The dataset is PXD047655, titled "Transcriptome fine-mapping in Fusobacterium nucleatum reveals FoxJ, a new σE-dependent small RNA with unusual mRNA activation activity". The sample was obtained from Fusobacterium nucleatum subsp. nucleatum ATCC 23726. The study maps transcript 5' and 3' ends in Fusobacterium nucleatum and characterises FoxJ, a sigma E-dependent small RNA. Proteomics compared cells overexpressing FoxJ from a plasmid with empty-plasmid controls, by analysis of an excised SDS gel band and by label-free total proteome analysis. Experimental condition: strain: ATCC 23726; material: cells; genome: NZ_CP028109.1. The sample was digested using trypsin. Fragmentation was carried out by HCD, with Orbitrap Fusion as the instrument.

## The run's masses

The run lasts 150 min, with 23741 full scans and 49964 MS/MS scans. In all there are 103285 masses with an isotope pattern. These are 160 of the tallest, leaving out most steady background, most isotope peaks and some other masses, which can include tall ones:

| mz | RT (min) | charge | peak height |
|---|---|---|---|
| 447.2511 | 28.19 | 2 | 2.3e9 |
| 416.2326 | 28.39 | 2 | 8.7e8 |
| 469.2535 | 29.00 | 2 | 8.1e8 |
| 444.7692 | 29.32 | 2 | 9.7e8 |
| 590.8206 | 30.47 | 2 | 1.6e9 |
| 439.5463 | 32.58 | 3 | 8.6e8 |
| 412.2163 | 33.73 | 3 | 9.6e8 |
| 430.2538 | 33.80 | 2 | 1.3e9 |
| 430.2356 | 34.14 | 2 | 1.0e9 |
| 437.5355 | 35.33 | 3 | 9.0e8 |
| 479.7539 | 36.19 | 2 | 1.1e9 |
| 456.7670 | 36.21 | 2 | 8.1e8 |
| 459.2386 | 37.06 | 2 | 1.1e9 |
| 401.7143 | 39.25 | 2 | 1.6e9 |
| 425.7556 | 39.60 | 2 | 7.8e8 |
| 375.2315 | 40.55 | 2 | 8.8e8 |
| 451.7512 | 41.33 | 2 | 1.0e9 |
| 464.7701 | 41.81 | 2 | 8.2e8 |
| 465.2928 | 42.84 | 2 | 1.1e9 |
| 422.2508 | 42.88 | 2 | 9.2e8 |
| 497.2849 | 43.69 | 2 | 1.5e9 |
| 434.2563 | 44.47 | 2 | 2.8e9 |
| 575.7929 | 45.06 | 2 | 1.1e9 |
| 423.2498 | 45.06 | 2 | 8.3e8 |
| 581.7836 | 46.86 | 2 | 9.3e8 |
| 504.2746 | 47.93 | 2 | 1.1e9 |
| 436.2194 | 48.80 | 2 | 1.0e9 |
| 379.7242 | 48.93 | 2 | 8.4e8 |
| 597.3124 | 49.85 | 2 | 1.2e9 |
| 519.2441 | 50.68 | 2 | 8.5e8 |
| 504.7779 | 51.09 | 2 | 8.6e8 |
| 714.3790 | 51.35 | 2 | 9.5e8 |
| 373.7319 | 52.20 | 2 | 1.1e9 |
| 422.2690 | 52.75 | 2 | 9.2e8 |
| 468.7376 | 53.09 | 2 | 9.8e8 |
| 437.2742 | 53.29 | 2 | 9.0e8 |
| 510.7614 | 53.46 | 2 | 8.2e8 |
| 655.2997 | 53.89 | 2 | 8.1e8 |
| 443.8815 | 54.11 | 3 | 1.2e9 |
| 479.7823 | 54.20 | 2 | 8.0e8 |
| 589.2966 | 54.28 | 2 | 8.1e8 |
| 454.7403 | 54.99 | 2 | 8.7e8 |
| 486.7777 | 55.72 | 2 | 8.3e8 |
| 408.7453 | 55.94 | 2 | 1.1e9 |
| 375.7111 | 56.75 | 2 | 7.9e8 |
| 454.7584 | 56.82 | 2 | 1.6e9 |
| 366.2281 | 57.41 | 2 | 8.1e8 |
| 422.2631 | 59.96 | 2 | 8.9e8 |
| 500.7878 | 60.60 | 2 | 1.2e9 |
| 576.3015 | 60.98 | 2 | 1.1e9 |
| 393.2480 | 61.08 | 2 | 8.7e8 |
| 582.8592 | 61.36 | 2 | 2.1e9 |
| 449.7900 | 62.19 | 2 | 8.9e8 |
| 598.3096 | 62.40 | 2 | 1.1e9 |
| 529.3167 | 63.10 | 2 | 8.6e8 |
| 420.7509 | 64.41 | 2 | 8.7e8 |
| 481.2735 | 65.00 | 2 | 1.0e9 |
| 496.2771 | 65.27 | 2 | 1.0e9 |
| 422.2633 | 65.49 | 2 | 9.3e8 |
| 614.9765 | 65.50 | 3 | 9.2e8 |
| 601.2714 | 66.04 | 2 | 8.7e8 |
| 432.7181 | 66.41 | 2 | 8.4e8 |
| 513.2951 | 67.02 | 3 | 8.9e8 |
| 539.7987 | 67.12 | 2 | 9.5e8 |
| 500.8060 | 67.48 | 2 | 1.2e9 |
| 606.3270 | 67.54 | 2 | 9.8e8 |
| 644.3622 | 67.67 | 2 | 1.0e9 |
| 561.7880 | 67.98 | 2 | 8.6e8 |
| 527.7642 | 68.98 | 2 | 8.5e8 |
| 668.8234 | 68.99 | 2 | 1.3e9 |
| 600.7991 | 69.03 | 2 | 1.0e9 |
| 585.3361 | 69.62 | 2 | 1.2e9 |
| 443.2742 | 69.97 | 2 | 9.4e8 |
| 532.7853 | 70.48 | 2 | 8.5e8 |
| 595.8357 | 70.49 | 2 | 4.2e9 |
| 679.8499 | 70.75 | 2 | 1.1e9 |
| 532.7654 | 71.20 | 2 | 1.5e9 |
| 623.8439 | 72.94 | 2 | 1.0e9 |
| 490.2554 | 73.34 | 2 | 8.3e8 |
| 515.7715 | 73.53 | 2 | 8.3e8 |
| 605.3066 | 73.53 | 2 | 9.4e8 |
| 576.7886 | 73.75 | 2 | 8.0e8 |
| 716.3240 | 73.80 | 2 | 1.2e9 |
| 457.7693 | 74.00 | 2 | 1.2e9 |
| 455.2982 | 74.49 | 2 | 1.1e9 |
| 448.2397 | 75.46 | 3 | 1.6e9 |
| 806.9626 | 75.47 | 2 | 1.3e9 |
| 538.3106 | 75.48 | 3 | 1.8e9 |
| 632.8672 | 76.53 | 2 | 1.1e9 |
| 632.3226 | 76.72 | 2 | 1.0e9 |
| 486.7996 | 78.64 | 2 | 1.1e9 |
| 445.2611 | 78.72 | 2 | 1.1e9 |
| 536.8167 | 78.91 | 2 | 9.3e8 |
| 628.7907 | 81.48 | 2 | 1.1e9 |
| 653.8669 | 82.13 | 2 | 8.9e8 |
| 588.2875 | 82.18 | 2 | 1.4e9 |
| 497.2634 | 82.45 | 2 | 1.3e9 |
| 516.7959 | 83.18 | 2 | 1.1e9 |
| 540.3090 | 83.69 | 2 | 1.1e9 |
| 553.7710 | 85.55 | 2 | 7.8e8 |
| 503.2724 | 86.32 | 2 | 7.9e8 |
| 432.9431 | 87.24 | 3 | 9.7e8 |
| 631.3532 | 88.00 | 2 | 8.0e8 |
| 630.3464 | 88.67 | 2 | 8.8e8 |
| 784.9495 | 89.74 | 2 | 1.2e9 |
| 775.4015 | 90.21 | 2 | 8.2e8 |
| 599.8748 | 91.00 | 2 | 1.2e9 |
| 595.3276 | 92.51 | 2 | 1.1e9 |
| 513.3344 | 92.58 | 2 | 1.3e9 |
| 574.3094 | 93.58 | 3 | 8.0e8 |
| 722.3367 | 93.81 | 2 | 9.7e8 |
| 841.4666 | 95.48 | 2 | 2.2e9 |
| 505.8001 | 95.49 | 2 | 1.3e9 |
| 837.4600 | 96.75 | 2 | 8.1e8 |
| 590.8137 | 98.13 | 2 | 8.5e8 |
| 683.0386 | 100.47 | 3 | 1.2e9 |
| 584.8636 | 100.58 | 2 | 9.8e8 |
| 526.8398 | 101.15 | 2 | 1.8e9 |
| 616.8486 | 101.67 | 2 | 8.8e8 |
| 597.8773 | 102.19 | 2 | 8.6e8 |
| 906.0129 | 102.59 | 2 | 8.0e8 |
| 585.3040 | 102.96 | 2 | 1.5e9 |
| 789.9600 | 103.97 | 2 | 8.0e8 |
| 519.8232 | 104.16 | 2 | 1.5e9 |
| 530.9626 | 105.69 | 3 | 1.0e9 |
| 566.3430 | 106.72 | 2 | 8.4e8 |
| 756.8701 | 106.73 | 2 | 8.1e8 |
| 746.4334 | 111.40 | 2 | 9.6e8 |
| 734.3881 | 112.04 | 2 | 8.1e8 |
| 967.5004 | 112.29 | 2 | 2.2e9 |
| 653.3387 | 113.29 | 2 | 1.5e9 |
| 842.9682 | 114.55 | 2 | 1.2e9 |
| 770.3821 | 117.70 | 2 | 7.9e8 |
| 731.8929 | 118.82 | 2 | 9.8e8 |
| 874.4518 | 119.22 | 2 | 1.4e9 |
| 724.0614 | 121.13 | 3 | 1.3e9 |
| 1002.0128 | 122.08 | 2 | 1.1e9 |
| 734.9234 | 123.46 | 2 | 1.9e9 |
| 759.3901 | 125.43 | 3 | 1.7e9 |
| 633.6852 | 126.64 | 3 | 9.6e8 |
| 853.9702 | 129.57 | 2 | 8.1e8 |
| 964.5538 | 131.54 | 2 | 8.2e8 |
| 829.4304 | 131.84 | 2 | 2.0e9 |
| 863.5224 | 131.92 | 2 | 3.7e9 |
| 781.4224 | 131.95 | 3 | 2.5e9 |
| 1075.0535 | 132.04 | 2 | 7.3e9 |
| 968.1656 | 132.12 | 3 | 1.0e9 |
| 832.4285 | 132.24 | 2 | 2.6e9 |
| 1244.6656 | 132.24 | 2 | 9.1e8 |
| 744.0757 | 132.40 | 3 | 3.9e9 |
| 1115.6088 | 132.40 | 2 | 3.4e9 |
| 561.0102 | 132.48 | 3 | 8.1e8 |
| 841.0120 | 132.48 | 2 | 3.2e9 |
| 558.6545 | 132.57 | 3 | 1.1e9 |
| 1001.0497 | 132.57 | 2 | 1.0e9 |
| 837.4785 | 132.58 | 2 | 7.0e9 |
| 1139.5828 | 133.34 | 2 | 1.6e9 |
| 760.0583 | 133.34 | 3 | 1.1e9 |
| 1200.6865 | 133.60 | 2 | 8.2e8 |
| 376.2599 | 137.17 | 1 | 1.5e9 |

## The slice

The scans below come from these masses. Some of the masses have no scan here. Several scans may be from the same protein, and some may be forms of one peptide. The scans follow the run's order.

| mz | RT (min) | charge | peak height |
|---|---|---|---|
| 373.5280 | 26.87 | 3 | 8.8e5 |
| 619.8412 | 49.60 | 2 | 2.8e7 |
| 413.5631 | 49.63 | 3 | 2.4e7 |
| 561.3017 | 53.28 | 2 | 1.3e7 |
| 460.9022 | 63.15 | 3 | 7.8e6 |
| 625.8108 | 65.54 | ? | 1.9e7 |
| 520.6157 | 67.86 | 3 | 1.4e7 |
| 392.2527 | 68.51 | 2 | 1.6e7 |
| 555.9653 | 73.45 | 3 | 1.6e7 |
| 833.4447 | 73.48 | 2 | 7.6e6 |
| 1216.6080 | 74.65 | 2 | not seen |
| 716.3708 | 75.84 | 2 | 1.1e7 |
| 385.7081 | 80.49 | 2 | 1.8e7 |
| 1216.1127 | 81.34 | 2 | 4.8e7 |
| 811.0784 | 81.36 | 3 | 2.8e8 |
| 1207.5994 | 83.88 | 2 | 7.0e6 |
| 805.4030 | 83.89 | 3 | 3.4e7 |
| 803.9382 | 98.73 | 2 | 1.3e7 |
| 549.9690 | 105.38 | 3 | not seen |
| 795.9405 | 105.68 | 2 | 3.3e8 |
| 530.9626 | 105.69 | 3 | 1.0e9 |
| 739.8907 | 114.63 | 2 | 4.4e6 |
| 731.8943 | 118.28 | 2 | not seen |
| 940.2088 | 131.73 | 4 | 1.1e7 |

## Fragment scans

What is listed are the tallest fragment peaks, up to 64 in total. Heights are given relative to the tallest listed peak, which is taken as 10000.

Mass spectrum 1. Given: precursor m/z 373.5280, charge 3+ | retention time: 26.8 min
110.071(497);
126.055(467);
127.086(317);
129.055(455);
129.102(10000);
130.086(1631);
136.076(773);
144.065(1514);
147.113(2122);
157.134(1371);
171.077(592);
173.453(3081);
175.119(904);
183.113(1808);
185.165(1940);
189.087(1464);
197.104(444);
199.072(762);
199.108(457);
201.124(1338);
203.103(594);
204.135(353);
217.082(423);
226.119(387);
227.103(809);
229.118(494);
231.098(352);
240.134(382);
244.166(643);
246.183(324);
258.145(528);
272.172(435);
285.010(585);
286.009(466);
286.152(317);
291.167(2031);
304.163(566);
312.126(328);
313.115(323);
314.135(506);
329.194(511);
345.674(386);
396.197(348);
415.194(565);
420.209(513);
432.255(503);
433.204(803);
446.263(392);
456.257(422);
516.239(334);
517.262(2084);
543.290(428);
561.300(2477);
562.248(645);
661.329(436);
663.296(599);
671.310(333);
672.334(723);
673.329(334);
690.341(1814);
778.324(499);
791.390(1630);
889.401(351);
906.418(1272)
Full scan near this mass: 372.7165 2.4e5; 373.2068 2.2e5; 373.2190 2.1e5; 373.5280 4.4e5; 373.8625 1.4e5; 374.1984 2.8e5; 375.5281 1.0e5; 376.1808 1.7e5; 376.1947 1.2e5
Peptide candidates:
#1 VLDTEEREK 99%
Source protein: TonB family domain protein (tonB, D5RBR7)
Matched peaks: 129.102 is y1-H2O; 561.300 is y4; 147.113 is y1; 185.165 is a2; 690.341 is y5; 130.086 is y1-NH3; 791.390 is y6; 906.418 is y7; 672.334 is y5-H2O; 415.194 is int(EER); 258.145 is y2-H2O; 432.255 is y3; 543.290 is y4-H2O; 345.674 is y5(2+); 396.197 is y6(2+); 516.239 is int(TEER)

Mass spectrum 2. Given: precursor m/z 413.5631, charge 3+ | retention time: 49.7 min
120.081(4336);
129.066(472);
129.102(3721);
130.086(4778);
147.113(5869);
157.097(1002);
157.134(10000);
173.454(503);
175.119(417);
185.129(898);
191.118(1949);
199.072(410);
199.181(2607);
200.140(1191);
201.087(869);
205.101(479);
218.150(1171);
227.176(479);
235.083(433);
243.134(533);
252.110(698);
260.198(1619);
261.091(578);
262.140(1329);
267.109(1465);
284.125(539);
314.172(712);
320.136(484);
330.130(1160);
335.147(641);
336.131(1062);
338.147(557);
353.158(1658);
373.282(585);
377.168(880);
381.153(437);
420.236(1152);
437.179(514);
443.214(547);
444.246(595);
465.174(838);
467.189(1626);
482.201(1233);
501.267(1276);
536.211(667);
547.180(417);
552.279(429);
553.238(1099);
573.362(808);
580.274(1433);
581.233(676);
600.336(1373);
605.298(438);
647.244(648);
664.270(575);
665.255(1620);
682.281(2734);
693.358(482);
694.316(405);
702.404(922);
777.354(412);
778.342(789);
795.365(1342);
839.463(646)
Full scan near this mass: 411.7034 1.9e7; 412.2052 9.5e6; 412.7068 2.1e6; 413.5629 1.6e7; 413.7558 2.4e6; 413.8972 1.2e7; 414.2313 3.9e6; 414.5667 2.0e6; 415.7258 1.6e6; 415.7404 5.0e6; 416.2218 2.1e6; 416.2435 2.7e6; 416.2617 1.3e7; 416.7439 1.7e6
Peptide candidates:
#1 AITNHEAELIK 98%
Source protein: Glutamate dehydrogenase (gluD, D5RE87)
Matched peaks: 157.134 is a2; 147.113 is y1; 130.086 is y1-NH3; 129.102 is y1-H2O; 353.158 is int(TNH); 467.189 is int(HEAE); 260.198 is y2; 482.201 is int(TNHE); 330.130 is int(EAE); 420.236 is y7(2+); 702.404 is y6; 185.129 is b2; 573.362 is y5; 314.172 is int(AEL); 839.463 is y7; 335.147 is int(TNH-H2O); 373.282 is y3; 338.147 is int(HEA); 443.214 is int(EAEL); 320.136 is int(HEA-H2O); 381.153 is int(NHE)

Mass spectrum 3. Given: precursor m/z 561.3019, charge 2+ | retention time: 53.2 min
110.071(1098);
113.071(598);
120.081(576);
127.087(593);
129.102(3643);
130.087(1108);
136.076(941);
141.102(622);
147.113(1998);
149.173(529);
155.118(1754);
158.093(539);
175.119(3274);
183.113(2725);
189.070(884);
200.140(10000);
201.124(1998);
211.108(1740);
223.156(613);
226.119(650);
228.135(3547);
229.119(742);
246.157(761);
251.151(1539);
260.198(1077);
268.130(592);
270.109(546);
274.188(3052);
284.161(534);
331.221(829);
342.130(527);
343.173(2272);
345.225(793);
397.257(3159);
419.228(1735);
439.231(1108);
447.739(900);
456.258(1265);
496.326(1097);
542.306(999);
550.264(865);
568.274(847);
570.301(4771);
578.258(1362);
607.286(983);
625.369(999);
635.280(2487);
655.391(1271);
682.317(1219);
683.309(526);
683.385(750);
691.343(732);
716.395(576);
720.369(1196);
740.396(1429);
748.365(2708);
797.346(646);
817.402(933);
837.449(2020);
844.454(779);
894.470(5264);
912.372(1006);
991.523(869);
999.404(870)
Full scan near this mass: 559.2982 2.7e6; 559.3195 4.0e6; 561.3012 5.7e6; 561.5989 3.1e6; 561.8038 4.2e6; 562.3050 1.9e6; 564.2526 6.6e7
Peptide candidates:
#1 NLGPDEVHIK 99%
Source protein: Large ribosomal subunit protein bL9 (rplI, Q8RI10)
Matched peaks: 200.140 is a2; 894.470 is y8; 129.102 is y1-H2O; 228.135 is b2; 397.257 is y3; 837.449 is y7; 147.113 is y1; 211.108 is b2-NH3; 419.228 is y7(2+); 740.396 is y6; 578.258 is int(PDEVH); 130.087 is y1-NH3; 110.071 is immonium H; 496.326 is y4; 260.198 is y2; 625.369 is y5; 447.739 is y8(2+); 691.343 is int(PDEVHI); 268.130 is b3-NH3; 270.109 is int(GPD); 342.130 is int(PDE)

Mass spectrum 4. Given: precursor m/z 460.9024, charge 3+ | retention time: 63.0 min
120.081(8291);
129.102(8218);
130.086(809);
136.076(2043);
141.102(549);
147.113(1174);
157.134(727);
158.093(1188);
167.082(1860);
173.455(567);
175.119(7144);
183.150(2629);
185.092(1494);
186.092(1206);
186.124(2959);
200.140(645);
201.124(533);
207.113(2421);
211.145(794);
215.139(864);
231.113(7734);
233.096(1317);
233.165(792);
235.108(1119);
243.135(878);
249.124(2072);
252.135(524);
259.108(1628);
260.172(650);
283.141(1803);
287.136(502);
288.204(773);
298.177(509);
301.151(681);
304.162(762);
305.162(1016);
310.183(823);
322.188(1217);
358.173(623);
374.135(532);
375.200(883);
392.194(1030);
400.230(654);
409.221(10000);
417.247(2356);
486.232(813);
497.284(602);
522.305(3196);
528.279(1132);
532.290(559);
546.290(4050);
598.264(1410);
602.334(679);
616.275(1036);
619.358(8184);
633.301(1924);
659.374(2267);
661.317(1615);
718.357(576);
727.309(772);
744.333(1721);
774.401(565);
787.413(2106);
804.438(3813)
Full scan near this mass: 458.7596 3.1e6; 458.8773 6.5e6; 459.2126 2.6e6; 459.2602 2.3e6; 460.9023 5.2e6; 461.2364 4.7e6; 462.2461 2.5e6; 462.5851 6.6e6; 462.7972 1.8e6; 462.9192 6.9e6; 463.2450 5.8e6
Peptide candidates:
#1 EFDGKGQPISFR 99%
Source protein: Glutamate dehydrogenase (gluD, D5RE87)
Matched peaks: 409.221 is y3; 120.081 is immonium F; 619.358 is y5; 175.119 is y1; 804.438 is y7; 522.305 is y4; 186.124 is int(GK); 183.150 is int(PI-CO); 207.113 is int(SF-CO); 787.413 is y7-NH3; 249.124 is a2; 283.141 is int(GQP); 744.333 is b7-H2O; 259.108 is b2-H2O; 322.188 is y2; 158.093 is y1-NH3; 235.108 is int(SF); 616.275 is b6-H2O; 392.194 is y3-NH3; 305.162 is y2-NH3; 310.183 is y5(2+); 211.145 is int(PI); 301.151 is int(DGK); 602.334 is y5-NH3; 358.173 is int(DGKG); 201.124 is int(IS); 374.135 is b3-H2O; 298.177 is int(PIS)

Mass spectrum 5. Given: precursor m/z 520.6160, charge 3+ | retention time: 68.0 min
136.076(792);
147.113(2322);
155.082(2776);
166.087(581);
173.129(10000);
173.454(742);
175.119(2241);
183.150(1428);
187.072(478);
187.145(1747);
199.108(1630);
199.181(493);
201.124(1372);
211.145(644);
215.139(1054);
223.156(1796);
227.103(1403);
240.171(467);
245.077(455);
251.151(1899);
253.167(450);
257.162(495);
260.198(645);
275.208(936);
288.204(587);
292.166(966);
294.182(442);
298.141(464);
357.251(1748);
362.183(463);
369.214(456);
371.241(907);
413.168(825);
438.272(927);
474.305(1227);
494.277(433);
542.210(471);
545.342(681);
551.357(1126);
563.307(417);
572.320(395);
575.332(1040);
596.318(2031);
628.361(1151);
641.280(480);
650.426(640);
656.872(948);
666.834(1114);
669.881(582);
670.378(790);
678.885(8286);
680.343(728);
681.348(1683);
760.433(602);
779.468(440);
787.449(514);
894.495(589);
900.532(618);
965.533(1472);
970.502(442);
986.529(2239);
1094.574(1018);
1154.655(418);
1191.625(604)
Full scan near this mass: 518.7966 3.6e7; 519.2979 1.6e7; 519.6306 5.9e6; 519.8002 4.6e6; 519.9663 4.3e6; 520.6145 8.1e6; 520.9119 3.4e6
Peptide candidates:
#1 GPITPEADEVLYKK 99%
Source protein: Glutamate dehydrogenase (gluD, D5RE87)
Matched peaks: 155.082 is b2; 147.113 is y1; 596.318 is y10(2+); 965.533 is y8; 551.357 is y4; 1094.574 is y9; 275.208 is y2; 438.272 is y3; 413.168 is int(PEAD); 136.076 is immonium Y; 650.426 is y5; 1191.625 is y10; 894.495 is y7; 641.280 is int(PEADEV); 542.210 is int(PEADE); 240.171 is a3; 298.141 is int(PEA); 369.214 is b4; 779.468 is y6

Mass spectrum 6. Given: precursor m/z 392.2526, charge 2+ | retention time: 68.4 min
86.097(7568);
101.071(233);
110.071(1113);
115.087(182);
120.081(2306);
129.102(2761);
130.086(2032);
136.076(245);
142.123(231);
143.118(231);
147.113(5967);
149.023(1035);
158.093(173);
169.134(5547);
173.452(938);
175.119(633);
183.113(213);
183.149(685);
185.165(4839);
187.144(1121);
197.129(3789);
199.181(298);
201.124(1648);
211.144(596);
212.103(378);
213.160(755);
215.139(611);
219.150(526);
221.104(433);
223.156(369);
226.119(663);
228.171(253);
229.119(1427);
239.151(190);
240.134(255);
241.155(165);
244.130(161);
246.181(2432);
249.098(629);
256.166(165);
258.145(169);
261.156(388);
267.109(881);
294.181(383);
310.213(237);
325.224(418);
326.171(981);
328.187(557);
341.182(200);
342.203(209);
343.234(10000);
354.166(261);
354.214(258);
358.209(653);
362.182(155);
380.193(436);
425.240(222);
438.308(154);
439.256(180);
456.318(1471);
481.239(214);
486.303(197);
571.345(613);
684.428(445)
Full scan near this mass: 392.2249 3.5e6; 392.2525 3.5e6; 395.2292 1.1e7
Peptide candidates:
#1 VLDIPVK 99%
Source protein: Large ribosomal subunit protein bL9 (rplI, Q8RI10)
Matched peaks: 343.234 is y3; 86.097 is immonium L/I; 147.113 is y1; 169.134 is int(PV-CO); 185.165 is a2; 197.129 is int(PV); 129.102 is y1-H2O; 246.181 is y2; 130.086 is y1-NH3; 201.124 is int(LD-CO); 456.318 is y4; 229.119 is int(LD); 326.171 is int(DIP); 213.160 is b2; 183.149 is int(IP-CO); 571.345 is y5; 211.144 is int(IP); 328.187 is b3; 684.428 is y6; 325.224 is y3-H2O; 228.171 is y2-H2O; 310.213 is int(IPV); 425.240 is int(DIPV); 342.203 is int(LDI); 439.256 is int(LDIP); 438.308 is y4-H2O

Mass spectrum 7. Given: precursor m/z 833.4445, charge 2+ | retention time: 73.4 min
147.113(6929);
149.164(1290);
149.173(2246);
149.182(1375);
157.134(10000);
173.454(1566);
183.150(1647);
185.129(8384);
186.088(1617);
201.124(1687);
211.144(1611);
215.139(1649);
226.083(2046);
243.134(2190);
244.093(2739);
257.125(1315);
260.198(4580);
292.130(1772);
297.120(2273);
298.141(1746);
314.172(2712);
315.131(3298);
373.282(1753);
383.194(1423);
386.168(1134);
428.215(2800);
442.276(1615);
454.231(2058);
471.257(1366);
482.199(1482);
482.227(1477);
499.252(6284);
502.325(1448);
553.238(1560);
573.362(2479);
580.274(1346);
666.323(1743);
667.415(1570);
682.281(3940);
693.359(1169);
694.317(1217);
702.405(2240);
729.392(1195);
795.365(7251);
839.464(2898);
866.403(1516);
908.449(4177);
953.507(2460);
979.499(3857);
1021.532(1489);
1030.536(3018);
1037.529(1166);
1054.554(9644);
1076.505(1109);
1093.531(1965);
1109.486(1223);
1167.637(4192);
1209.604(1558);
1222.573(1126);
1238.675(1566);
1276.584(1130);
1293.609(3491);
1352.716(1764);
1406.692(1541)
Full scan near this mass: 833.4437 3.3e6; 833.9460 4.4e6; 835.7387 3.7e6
Relative to scan 2, this peptide measures about 427.21 Da heavier. The peaks in common include scan 2's b2, y1, y2, y3, y5, y6 and y7.
Peptide candidates:
#1 ALENAITNHEAELIK 99%
Source protein: Glutamate dehydrogenase (gluD, D5RE87)
Matched peaks: 157.134 is a2; 1054.554 is y9; 185.129 is b2; 147.113 is y1; 499.252 is b5; 260.198 is y2; 1167.637 is y10; 1293.609 is b12; 315.131 is int(ENA); 839.464 is y7; 428.215 is b4; 244.093 is int(EN); 314.172 is b3; 573.362 is y5; 953.507 is y8; 297.120 is int(ENA-H2O); 702.405 is y6; 243.134 is int(LE); 226.083 is int(EN-H2O); 1093.531 is b10; 1352.716 is y12; 373.282 is y3; 215.139 is int(IT); 186.088 is int(NA); 1238.675 is y11; 1406.692 is b13; 482.199 is int(TNHE); 482.227 is b5-NH3; 502.325 is y4; 471.257 is a5; 1037.529 is y9-NH3; 1276.584 is b12-NH3; 1076.505 is b10-NH3

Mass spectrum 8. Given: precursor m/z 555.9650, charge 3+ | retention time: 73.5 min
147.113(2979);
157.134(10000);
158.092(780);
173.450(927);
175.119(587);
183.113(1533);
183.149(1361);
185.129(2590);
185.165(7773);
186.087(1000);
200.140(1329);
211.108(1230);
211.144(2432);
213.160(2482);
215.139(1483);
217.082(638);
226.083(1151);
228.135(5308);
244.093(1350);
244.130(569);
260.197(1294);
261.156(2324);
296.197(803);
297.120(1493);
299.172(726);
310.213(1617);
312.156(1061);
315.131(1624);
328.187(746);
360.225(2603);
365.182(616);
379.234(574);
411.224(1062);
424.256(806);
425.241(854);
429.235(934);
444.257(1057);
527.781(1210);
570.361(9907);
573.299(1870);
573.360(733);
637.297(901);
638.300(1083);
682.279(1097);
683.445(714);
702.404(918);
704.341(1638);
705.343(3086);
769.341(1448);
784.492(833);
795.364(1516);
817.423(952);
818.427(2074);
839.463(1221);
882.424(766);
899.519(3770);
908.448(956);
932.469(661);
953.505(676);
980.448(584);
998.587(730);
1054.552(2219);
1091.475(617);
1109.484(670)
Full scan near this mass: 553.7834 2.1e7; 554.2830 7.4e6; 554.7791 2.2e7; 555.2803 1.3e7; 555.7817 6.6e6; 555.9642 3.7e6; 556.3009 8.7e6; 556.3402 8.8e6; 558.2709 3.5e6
Same neutral mass as scan 7, at another charge and at about the same time. Shared peaks include scan 7's b2, y1, y2, y5, y6, y7, y8 and y9.
Peptide candidates:
#1 ALENAITNHEAELIK 99%
Source protein: Glutamate dehydrogenase (gluD, D5RE87)
Matched peaks: 157.134 is a2; 147.113 is y1; 185.129 is b2; 1054.552 is y9; 315.131 is int(ENA); 297.120 is int(ENA-H2O); 260.197 is y2; 839.463 is y7; 527.781 is y9(2+); 638.300 is b12-H2O(2+); 702.404 is y6; 573.360 is y5; 299.172 is int(NAI); 953.505 is y8

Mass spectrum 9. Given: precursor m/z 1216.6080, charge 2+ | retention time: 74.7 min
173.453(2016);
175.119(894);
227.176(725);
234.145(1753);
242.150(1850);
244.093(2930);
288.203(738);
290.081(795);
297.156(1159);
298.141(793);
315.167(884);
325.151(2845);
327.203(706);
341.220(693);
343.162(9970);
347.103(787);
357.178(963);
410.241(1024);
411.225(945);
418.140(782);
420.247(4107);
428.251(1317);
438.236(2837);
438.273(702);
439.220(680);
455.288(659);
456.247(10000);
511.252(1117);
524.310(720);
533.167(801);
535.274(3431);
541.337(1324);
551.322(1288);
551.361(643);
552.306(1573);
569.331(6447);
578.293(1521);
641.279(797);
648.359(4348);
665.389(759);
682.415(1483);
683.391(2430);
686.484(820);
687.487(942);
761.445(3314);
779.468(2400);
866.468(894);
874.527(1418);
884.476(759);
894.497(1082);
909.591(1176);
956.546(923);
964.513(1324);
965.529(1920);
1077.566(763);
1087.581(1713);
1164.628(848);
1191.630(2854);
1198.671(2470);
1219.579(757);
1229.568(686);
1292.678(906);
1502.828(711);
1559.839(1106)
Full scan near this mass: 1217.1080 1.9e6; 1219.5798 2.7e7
Compared with scan 5, this peptide measures about 872.38 Da heavier. Recurring here: scan 5's y3, y4, y6, y7, y8 and y10.
Peptide candidates:
#1 AGIVC[+57.0215]EGAN[+0.9840]GPITPEADEVLYKK 80%
#2 AGIVC[+57.0215]EGANGPITPEADEVLYKK isolated at M+1 10%
A deamidated peptide is hard to tell from a heavier isotope of the unmodified one.
Source protein: Glutamate dehydrogenase (gluD, D5RE87)
Matched peaks under the best match: 1191.630 is y10; 779.468 is y6; 965.529 is y8; 242.150 is b3; 1559.839 is y14; 894.497 is y7; 1292.678 is y11; 1502.828 is y13; 438.273 is y3; 341.220 is b4; 551.361 is y4

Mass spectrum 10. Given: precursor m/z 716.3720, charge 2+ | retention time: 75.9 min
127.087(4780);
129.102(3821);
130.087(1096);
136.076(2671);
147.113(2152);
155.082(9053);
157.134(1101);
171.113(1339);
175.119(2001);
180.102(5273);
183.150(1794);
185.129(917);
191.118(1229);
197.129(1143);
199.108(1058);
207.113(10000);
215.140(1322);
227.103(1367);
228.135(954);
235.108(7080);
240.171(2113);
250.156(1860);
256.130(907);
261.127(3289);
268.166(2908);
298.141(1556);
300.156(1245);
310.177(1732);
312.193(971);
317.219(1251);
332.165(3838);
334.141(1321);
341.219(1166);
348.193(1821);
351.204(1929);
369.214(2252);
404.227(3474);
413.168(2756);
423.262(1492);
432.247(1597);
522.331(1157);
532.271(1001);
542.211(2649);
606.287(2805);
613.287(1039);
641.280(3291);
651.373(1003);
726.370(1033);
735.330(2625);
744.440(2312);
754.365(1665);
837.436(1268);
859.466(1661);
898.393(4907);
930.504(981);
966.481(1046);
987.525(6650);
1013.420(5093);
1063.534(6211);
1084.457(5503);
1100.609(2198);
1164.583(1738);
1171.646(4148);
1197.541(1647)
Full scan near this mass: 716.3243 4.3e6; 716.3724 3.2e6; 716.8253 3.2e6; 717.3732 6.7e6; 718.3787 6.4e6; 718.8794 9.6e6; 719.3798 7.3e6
Compared with scan 5, this peptide measures about 128.10 Da lighter. The peaks in common include that scan's b2, b4 and y1. Shifted by that mass: scan 5's y3 to 310.177 (y2 here), y4 to 423.262 (y3 here), y5 to 522.331 (y4 here), y6 to 651.373 (y5 here), y8 to 837.436 (y7 here).
Peptide candidates:
#1 GPITPEADEVLYK 99%
Source protein: Glutamate dehydrogenase (gluD, D5RE87)
Matched peaks: 155.082 is b2; 1063.534 is y9; 127.087 is a2; 129.102 is y1-H2O; 641.280 is int(PEADEV); 268.166 is b3; 413.168 is int(PEAD); 136.076 is immonium Y; 542.211 is int(PEADE); 369.214 is b4; 147.113 is y1; 240.171 is a3; 351.204 is b4-H2O; 250.156 is b3-H2O; 1164.583 is y10; 310.177 is y2; 298.141 is int(PEA); 423.262 is y3; 837.436 is y7; 341.219 is a4; 522.331 is y4; 130.087 is y1-NH3; 966.481 is y8; 651.373 is y5; 532.271 is y9(2+); 312.193 is int(PIT)

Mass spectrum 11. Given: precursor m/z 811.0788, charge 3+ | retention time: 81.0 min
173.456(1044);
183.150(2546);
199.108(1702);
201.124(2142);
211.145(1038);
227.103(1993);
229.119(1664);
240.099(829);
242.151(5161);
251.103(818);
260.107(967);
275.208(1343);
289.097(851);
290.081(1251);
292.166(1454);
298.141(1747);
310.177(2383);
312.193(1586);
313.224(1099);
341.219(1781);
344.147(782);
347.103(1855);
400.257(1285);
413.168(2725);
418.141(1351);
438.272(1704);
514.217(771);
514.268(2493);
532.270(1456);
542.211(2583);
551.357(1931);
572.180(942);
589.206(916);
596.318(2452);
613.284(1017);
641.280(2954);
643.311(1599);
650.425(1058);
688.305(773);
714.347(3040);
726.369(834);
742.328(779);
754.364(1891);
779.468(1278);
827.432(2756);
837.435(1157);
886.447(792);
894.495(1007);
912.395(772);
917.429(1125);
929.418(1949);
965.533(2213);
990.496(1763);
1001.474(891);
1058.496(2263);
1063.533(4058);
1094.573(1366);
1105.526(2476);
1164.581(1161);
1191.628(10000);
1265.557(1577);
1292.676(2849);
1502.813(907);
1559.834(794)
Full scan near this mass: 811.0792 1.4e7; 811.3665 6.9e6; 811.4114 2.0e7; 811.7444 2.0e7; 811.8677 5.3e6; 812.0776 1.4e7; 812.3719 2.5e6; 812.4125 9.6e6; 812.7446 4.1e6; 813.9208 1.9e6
Relative to scan 5, this peptide measures about 871.39 Da heavier. Recurring here: that scan's y4, y5, y6, y7, y8, y9, y10 and y10(2+).
Peptide candidates:
#1 AGIVC[+57.0215]EGANGPITPEADEVLYKK 99%
Source protein: Glutamate dehydrogenase (gluD, D5RE87)
Matched peaks: 1191.628 is y10; 242.151 is b3; 641.280 is int(PEADEV); 1292.676 is y11; 413.168 is int(PEAD); 542.211 is int(PEADE); 596.318 is y10(2+); 965.533 is y8; 929.418 is b10; 551.357 is y4; 347.103 is int(C[+57.0215]EG); 341.219 is b4; 298.141 is int(PEA); 438.272 is y3; 312.193 is int(PIT); 1094.573 is y9; 418.141 is int(C[+57.0215]EGA); 275.208 is y2; 779.468 is y6; 837.435 is y15(2+); 313.224 is a4; 650.425 is y5; 894.495 is y7; 1502.813 is y13; 1559.834 is y14; 344.147 is int(DEV); 912.395 is b10-NH3

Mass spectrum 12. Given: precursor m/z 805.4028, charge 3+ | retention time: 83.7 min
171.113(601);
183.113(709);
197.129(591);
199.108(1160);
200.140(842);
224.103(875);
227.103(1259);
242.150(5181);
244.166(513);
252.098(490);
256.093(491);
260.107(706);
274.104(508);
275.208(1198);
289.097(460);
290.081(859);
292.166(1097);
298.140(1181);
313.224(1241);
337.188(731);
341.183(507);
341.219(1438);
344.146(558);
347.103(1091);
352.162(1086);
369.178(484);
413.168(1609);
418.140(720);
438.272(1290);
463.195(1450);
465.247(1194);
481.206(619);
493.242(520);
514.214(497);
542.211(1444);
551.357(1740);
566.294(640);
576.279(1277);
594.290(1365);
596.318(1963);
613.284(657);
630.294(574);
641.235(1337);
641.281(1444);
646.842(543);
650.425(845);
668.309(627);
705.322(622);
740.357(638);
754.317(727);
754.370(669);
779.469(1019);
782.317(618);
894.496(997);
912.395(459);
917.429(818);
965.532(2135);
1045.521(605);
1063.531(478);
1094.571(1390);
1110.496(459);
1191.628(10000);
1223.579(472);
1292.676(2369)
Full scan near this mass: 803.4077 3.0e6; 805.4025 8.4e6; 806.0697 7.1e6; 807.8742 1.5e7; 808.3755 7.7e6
Against scan 11, the neutral mass is about 17.03 Da lighter. The peaks in common include scan 11's y5, y6, y7, y8, y9, y10, y10(2+) and y11. Moved by the same mass: scan 11's b10 to 912.395.
Peptide candidates:
#1 AGIVC[+57.0215]EGAN[-17.0265]GPITPEADEVLYKK 65%
Source protein: Glutamate dehydrogenase (gluD, D5RE87), if the peptide is right
Matched peaks: 1191.628 is y10; 242.150 is b3; 1292.676 is y11; 965.532 is y8; 596.318 is y10(2+); 551.357 is y4; 413.168 is int(PEAD); 542.211 is int(PEADE); 641.281 is int(PEADEV); 341.219 is b4; 1094.571 is y9; 438.272 is y3; 227.103 is int(PE); 313.224 is a4; 275.208 is y2; 298.140 is int(PEA); 199.108 is int(TP); 292.166 is int(YK); 347.103 is int(C[+57.0215]EG); 779.469 is y6; 894.496 is y7; 290.081 is int(C[+57.0215]E); 650.425 is y5; 418.140 is int(C[+57.0215]EGA); 260.107 is int(VC[+57.0215]); 171.113 is int(GI); 630.294 is b6; 344.146 is int(DEV); 646.842 is y11(2+); 252.098 is int(N[-17.0265]GP); 1223.579 is b13; 912.395 is b10

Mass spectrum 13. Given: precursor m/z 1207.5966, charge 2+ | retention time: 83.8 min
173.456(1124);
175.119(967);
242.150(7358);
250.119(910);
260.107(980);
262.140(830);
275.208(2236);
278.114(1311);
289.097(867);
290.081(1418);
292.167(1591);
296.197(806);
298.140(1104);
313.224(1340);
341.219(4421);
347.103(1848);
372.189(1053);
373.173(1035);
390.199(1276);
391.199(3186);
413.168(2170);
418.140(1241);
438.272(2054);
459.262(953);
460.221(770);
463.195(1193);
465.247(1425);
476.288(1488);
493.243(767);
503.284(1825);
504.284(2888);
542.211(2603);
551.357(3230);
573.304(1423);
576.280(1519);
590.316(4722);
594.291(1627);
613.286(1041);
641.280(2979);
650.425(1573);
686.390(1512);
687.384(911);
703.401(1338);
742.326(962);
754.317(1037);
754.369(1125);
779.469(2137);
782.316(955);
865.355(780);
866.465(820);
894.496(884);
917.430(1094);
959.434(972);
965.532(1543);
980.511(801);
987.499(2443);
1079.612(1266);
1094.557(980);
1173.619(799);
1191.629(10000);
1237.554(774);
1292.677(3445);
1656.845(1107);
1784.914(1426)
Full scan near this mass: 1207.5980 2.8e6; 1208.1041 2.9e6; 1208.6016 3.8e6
Against scan 11, the neutral mass is about 17.04 Da lighter. Recurring here: that scan's y3, y4, y5, y6, y7, y8, y10 and y11.
Peptide candidates:
#1 AGIVC[+57.0215]EGAN[-17.0265]GPITPEADEVLYKK 70%
Source protein: Glutamate dehydrogenase (gluD, D5RE87), if the peptide is right
Matched peaks: 1191.629 is y10; 242.150 is b3; 341.219 is b4; 1292.677 is y11; 551.357 is y4; 641.280 is int(PEADEV); 542.211 is int(PEADE); 275.208 is y2; 413.168 is int(PEAD); 779.469 is y6; 438.272 is y3; 347.103 is int(C[+57.0215]EG); 650.425 is y5; 965.532 is y8; 1784.914 is y17; 313.224 is a4; 418.140 is int(C[+57.0215]EGA); 1656.845 is y15; 298.140 is int(PEA); 894.496 is y7; 1173.619 is y10-H2O

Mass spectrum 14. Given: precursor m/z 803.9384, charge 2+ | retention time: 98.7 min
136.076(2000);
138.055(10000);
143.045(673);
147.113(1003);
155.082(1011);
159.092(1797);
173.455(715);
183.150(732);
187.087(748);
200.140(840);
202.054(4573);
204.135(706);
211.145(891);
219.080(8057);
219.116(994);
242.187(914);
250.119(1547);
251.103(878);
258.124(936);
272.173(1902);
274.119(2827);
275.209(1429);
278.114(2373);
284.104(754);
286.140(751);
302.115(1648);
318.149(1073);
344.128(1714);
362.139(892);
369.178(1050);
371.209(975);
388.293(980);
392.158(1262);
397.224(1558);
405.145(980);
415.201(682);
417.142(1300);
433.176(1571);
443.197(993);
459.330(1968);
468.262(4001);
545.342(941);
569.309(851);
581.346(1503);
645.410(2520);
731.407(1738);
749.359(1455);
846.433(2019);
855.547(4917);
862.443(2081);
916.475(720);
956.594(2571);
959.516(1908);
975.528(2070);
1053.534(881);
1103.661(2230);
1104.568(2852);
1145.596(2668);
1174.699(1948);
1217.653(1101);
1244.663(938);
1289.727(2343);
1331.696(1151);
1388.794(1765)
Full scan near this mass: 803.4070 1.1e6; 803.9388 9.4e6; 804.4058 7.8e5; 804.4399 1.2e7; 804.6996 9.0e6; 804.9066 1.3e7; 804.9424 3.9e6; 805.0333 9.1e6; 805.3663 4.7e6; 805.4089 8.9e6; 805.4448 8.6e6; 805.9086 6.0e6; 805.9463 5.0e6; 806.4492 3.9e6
Peptide candidates:
#1 AM[+15.9949]VDAFTPIWALKK 99%
Source protein: Glutamate dehydrogenase (gluD, D5RE87)
Matched peaks: 219.080 is b2; 855.547 is y7; 468.262 is int(PIWA); 956.594 is y8; 645.410 is y5; 1289.727 is y11; 1103.661 is y9; 459.330 is y4; 1174.699 is y10; 159.092 is immonium W; 1388.794 is y12; 433.176 is b4; 397.224 is int(PIW); 581.346 is int(PIWAL); 275.209 is y2; 318.149 is b3; 369.178 is b4-CH4SO; 155.082 is b2-CH4SO; 147.113 is y1; 388.293 is y3; 371.209 is int(IWA); 362.139 is int(M[+15.9949]VD); 286.140 is int(VDA)
Likely interfering peptide: NYNIEILANYEPR (2+), giving 272.173 is y2; 278.114 is b2; 392.158 is b3; 749.359 is y6; 862.443 is y7; 975.528 is y8; 1104.568 is y9; 1217.653 is y10; 1331.696 is y11

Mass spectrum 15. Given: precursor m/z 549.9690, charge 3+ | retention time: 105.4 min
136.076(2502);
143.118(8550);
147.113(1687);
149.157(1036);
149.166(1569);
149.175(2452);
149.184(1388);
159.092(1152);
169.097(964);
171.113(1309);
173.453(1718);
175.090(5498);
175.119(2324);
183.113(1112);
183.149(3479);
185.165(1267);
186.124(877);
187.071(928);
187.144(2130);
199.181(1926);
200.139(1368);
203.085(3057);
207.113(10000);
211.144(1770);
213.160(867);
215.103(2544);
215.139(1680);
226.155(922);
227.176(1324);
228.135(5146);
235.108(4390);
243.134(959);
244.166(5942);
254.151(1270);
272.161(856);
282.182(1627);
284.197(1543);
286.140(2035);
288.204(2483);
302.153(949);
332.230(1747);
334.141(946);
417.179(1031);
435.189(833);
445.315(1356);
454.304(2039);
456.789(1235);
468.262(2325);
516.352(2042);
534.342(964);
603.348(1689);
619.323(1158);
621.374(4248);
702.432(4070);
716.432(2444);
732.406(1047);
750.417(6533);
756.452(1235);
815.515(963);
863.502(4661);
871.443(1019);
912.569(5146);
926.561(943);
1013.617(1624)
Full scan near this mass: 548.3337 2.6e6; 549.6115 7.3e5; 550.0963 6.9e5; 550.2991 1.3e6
Peptide candidates:
#1 AMVDAFTPIWALK[+57.0215]K 80%
#2 AMVDAFTPIWALKK[+57.0215] 10%
The fragments leave the site open.
Source protein: Glutamate dehydrogenase (gluD, D5RE87)
Matched peaks under the best match: 175.090 is a2; 912.569 is y7; 702.432 is y5; 203.085 is b2; 468.262 is int(PIWA); 516.352 is y4; 286.140 is int(VDA); 332.230 is y2; 147.113 is y1; 1013.617 is y8; 445.315 is y3; 456.789 is y7(2+); 159.092 is immonium W; 417.179 is b4; 815.515 is y6; 302.153 is b3; 334.141 is int(DAF); 435.189 is int(DAFT)

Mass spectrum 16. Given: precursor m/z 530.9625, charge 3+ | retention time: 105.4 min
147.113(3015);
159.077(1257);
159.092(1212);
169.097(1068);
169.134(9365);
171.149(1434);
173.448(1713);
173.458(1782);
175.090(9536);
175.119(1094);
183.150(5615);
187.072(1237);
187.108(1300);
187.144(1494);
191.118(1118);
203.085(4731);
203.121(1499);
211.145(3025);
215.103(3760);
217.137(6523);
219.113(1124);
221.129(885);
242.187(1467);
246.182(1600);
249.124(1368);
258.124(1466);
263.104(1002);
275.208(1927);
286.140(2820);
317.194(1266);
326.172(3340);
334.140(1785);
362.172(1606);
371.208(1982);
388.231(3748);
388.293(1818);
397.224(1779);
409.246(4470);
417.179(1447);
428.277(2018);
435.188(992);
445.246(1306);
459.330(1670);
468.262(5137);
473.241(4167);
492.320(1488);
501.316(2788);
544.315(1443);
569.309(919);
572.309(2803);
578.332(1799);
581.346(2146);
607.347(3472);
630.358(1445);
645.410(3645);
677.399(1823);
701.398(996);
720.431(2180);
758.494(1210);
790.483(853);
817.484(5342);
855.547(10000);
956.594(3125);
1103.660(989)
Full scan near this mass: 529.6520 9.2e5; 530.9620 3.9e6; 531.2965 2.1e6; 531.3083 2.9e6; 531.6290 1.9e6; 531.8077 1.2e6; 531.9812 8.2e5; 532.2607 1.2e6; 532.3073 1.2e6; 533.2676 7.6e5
Relative to scan 14, the neutral mass is about 16.00 Da lighter. The peaks in common include scan 14's y1, y2, y3, y4, y5, y7, y8 and y9. Moved by the same mass: scan 14's b2 to 203.085, b4 to 417.179.
Peptide candidates:
#1 AMVDAFTPIWALKK 99%
Source protein: Glutamate dehydrogenase (gluD, D5RE87)
Matched peaks: 855.547 is y7; 175.090 is a2; 468.262 is int(PIWA); 203.085 is b2; 645.410 is y5; 956.594 is y8; 147.113 is y1; 286.140 is int(VDA); 581.346 is int(PIWAL); 428.277 is y7(2+); 371.208 is int(IWA); 275.208 is y2; 388.293 is y3; 334.140 is int(DAF); 397.224 is int(PIW); 459.330 is y4; 417.179 is b4; 159.092 is immonium W; 758.494 is y6; 435.188 is int(DAFT); 1103.660 is y9
Likely interfering peptide: VVLHEVLTAELAAAR (3+), giving 175.119 is y1; 317.194 is y3; 388.231 is y4; 501.316 is y5; 578.332 is b5; 630.358 is y6; 677.399 is b6; 701.398 is y7; 790.483 is b7

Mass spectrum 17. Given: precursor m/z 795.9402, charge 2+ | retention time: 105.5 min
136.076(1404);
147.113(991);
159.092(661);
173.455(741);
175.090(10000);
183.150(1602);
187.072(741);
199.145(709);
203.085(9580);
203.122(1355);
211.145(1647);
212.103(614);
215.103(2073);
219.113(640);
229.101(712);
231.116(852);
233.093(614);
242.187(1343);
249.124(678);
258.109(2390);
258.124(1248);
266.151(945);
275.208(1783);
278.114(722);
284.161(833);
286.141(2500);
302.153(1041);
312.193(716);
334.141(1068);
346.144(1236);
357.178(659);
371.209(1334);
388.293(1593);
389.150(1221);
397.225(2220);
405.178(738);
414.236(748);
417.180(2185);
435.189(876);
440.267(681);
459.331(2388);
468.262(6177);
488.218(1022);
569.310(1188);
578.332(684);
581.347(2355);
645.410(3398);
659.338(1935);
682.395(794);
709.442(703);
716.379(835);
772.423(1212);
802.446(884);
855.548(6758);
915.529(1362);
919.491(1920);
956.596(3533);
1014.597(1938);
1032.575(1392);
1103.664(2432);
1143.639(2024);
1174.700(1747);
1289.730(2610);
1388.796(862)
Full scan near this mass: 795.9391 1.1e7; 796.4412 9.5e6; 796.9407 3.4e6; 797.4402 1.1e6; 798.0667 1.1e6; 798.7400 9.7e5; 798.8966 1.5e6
The same neutral mass as scan 16, at another charge and at about the same time. Recurring here: scan 16's y1, y2, y3, y4, y5, y7, y8 and y9.
Peptide candidates:
#1 AMVDAFTPIWALKK 99%
Source protein: Glutamate dehydrogenase (gluD, D5RE87)
Matched peaks: 175.090 is a2; 203.085 is b2; 855.548 is y7; 468.262 is int(PIWA); 956.596 is y8; 645.410 is y5; 1289.730 is y11; 286.141 is int(VDA); 1103.664 is y9; 459.331 is y4; 581.347 is int(PIWAL); 397.225 is int(PIW); 417.180 is b4; 215.103 is int(VD); 275.208 is y2; 1174.700 is y10; 211.145 is int(PI); 183.150 is int(PI-CO); 388.293 is y3; 203.122 is int(MV-CO); 242.187 is int(LK); 371.209 is int(IWA); 258.124 is int(WA); 346.144 is int(MVD); 334.141 is int(DAF); 302.153 is b3; 488.218 is b5; 147.113 is y1; 435.189 is int(DAFT); 1388.796 is y12; 231.116 is int(MV); 187.072 is int(DA); 312.193 is int(TPI); 709.442 is int(PIWALK); 249.124 is int(FT); 159.092 is immonium W; 219.113 is int(AF)

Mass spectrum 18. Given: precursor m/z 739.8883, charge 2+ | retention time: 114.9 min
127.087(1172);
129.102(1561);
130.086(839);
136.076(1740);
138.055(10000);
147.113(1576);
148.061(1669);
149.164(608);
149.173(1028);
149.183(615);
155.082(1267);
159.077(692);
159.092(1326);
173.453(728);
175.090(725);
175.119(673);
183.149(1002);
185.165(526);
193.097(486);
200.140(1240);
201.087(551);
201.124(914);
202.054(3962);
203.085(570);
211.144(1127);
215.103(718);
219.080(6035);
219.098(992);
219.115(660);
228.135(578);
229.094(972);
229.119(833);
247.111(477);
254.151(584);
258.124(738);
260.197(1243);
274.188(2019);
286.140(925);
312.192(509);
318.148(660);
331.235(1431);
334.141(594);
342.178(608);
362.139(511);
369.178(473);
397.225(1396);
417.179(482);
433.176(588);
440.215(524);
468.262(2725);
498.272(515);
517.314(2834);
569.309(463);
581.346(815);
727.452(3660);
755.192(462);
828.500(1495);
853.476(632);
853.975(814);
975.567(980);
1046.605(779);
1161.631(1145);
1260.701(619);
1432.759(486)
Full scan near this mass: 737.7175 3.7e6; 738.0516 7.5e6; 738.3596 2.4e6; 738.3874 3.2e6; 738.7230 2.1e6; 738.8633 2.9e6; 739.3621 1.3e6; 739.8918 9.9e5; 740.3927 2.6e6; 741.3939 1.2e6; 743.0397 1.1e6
Relative to scan 14, this peptide measures about 128.10 Da lighter. Recurring here: scan 14's b2, b3, b4 and y1. Shifted by that mass: that scan's y3 to 260.197 (y2 here), y4 to 331.235 (y3 here), y5 to 517.314 (y4 here), y7 to 727.452 (y6 here), y8 to 828.500 (y7 here).
Peptide candidates:
#1 AM[+15.9949]VDAFTPIWALK 99%
Source protein: Glutamate dehydrogenase (gluD, D5RE87)
Matched peaks: 219.080 is b2; 727.452 is y6; 517.314 is y4; 468.262 is int(PIWA); 147.113 is y1; 129.102 is y1-H2O; 828.500 is y7; 331.235 is y3; 397.225 is int(PIW); 159.092 is immonium W; 155.082 is b2-CH4SO; 260.197 is y2; 1161.631 is y10; 975.567 is y8; 286.140 is int(VDA); 130.086 is y1-NH3; 581.346 is int(PIWAL); 1046.605 is y9; 318.148 is b3; 1260.701 is y11; 334.141 is int(DAF); 433.176 is b4; 254.151 is b3-CH4SO; 440.215 is b5-CH4SO; 498.272 is int(TPIW); 362.139 is int(M[+15.9949]VD); 312.192 is int(TPI); 369.178 is b4-CH4SO

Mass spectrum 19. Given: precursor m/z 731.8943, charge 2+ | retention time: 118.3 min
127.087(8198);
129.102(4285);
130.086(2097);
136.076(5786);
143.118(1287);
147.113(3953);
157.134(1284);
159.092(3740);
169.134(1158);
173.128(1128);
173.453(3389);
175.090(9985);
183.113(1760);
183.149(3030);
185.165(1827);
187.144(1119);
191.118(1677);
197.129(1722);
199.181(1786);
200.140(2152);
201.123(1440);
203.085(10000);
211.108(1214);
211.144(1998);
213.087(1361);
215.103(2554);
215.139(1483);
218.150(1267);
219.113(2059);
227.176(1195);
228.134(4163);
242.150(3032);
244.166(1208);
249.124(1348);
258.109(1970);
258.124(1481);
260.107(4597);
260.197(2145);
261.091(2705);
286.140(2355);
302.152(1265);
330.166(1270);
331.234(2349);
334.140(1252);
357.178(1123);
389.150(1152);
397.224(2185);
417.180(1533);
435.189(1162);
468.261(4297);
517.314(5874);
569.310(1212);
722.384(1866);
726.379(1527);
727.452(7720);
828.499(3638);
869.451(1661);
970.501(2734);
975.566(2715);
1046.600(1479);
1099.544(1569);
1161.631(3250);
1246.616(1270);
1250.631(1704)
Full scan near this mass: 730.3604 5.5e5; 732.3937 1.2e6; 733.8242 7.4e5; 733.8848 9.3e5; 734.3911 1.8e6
Against scan 18, this peptide measures about 15.99 Da lighter. Shared peaks include that scan's y2, y3, y4, y6, y7, y8, y9 and y10. Moved by the same mass: that scan's b3 to 302.152, b4 to 417.180.
Peptide candidates:
#1 AMVDAFTPIWALK 99%
Source protein: Glutamate dehydrogenase (gluD, D5RE87)
Matched peaks: 203.085 is b2; 175.090 is a2; 727.452 is y6; 517.314 is y4; 468.261 is int(PIWA); 129.102 is y1-H2O; 147.113 is y1; 159.092 is immonium W; 828.499 is y7; 1161.631 is y10; 975.566 is y8; 286.140 is int(VDA); 331.234 is y3; 397.224 is int(PIW); 260.197 is y2; 130.086 is y1-NH3; 417.180 is b4; 1046.600 is y9; 302.152 is b3; 334.140 is int(DAF); 435.189 is int(DAFT)

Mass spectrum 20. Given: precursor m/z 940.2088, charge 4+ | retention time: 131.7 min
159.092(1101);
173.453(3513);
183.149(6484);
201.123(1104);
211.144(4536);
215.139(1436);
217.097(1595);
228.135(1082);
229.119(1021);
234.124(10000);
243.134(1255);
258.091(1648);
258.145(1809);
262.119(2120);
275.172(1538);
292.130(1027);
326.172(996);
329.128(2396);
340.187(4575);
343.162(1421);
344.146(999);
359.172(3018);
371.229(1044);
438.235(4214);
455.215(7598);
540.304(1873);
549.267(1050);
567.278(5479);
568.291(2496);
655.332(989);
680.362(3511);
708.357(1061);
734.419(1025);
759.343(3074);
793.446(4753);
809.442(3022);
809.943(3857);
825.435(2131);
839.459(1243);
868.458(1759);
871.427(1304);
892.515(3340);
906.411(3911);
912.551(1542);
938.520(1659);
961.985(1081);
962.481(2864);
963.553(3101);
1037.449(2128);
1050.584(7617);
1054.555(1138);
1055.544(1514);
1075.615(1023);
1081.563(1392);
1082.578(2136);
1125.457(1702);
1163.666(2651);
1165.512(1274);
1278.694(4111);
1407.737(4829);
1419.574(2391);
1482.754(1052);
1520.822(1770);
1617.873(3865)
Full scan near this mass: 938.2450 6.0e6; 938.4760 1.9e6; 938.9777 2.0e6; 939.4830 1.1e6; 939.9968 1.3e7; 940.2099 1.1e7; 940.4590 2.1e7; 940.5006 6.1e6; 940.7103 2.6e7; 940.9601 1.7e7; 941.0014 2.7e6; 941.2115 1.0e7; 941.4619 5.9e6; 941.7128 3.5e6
Peptide candidates:
#1 ELSM[+15.9949]DEFWALNVEAIAPC[+57.0215]ALENAITNHEAELIK 30%
#2 EISM[+15.9949]DEFWALNVEAIAPC[+57.0215]ALENAITNHEAELIK 30%
I/L variants: identical fragment masses.
Source protein: Glutamate dehydrogenase (gluD, D5RE87), if the peptide is right
Matched peaks under the best match: 1125.457 is b9; 215.139 is a2; 243.134 is b2; 839.459 is y7; 1054.555 is y9; 159.092 is immonium W; 961.985 is y17(2+)

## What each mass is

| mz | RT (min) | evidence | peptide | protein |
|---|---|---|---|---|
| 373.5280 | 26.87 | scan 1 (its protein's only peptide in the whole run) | VLDTEEREK | tonB (rests on one peptide) |
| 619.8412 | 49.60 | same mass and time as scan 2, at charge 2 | AITNHEAELIK | gluD |
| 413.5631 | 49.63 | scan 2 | AITNHEAELIK | gluD |
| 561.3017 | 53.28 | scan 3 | NLGPDEVHIK | rplI |
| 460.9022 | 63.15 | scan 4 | EFDGKGQPISFR | gluD |
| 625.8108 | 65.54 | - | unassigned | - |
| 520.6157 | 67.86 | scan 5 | GPITPEADEVLYKK | gluD |
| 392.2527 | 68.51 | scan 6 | VLDIPVK | rplI |
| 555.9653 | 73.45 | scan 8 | ALENAITNHEAELIK | gluD |
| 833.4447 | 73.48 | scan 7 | ALENAITNHEAELIK | gluD |
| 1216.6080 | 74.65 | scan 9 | AGIVC[+57.0215]EGAN[+0.9840]GPITPEADEVLYKK (uncertain) | gluD |
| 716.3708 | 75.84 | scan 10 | GPITPEADEVLYK | gluD |
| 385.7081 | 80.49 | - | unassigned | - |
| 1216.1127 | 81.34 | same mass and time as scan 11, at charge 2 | AGIVC[+57.0215]EGANGPITPEADEVLYKK | gluD |
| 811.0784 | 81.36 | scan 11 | AGIVC[+57.0215]EGANGPITPEADEVLYKK | gluD |
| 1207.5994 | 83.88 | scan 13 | AGIVC[+57.0215]EGAN[-17.0265]GPITPEADEVLYKK (uncertain) | gluD, if the peptide is right |
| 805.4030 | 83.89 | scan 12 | AGIVC[+57.0215]EGAN[-17.0265]GPITPEADEVLYKK (uncertain) | gluD, if the peptide is right |
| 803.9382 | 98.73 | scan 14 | AM[+15.9949]VDAFTPIWALKK | gluD |
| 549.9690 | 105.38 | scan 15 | AMVDAFTPIWALK[+57.0215]K (site uncertain) | gluD |
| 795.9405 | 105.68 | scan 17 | AMVDAFTPIWALKK | gluD |
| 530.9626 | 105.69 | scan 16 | AMVDAFTPIWALKK | gluD |
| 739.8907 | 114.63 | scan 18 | AM[+15.9949]VDAFTPIWALK | gluD |
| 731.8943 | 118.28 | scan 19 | AMVDAFTPIWALK | gluD |
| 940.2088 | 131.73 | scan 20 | ELSM[+15.9949]DEFWALNVEAIAPC[+57.0215]ALENAITNHEAELIK (only a guess) | gluD, if the peptide is right |

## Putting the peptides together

- Scans 2, 4, 5, 7, 8, 9, 10, 11, 14, 15, 16, 17, 18 and 19: 8 peptides of Glutamate dehydrogenase (gluD, D5RE87). These scans cover residues 299-336 and 379-404 of its 425 residues. Scans 12, 13 and 20 may belong here too.
- Scans 3 and 6: 2 peptides of Large ribosomal subunit protein bL9 (rplI, Q8RI10). These scans cover residues 79-85 and 124-133 of its 149 residues.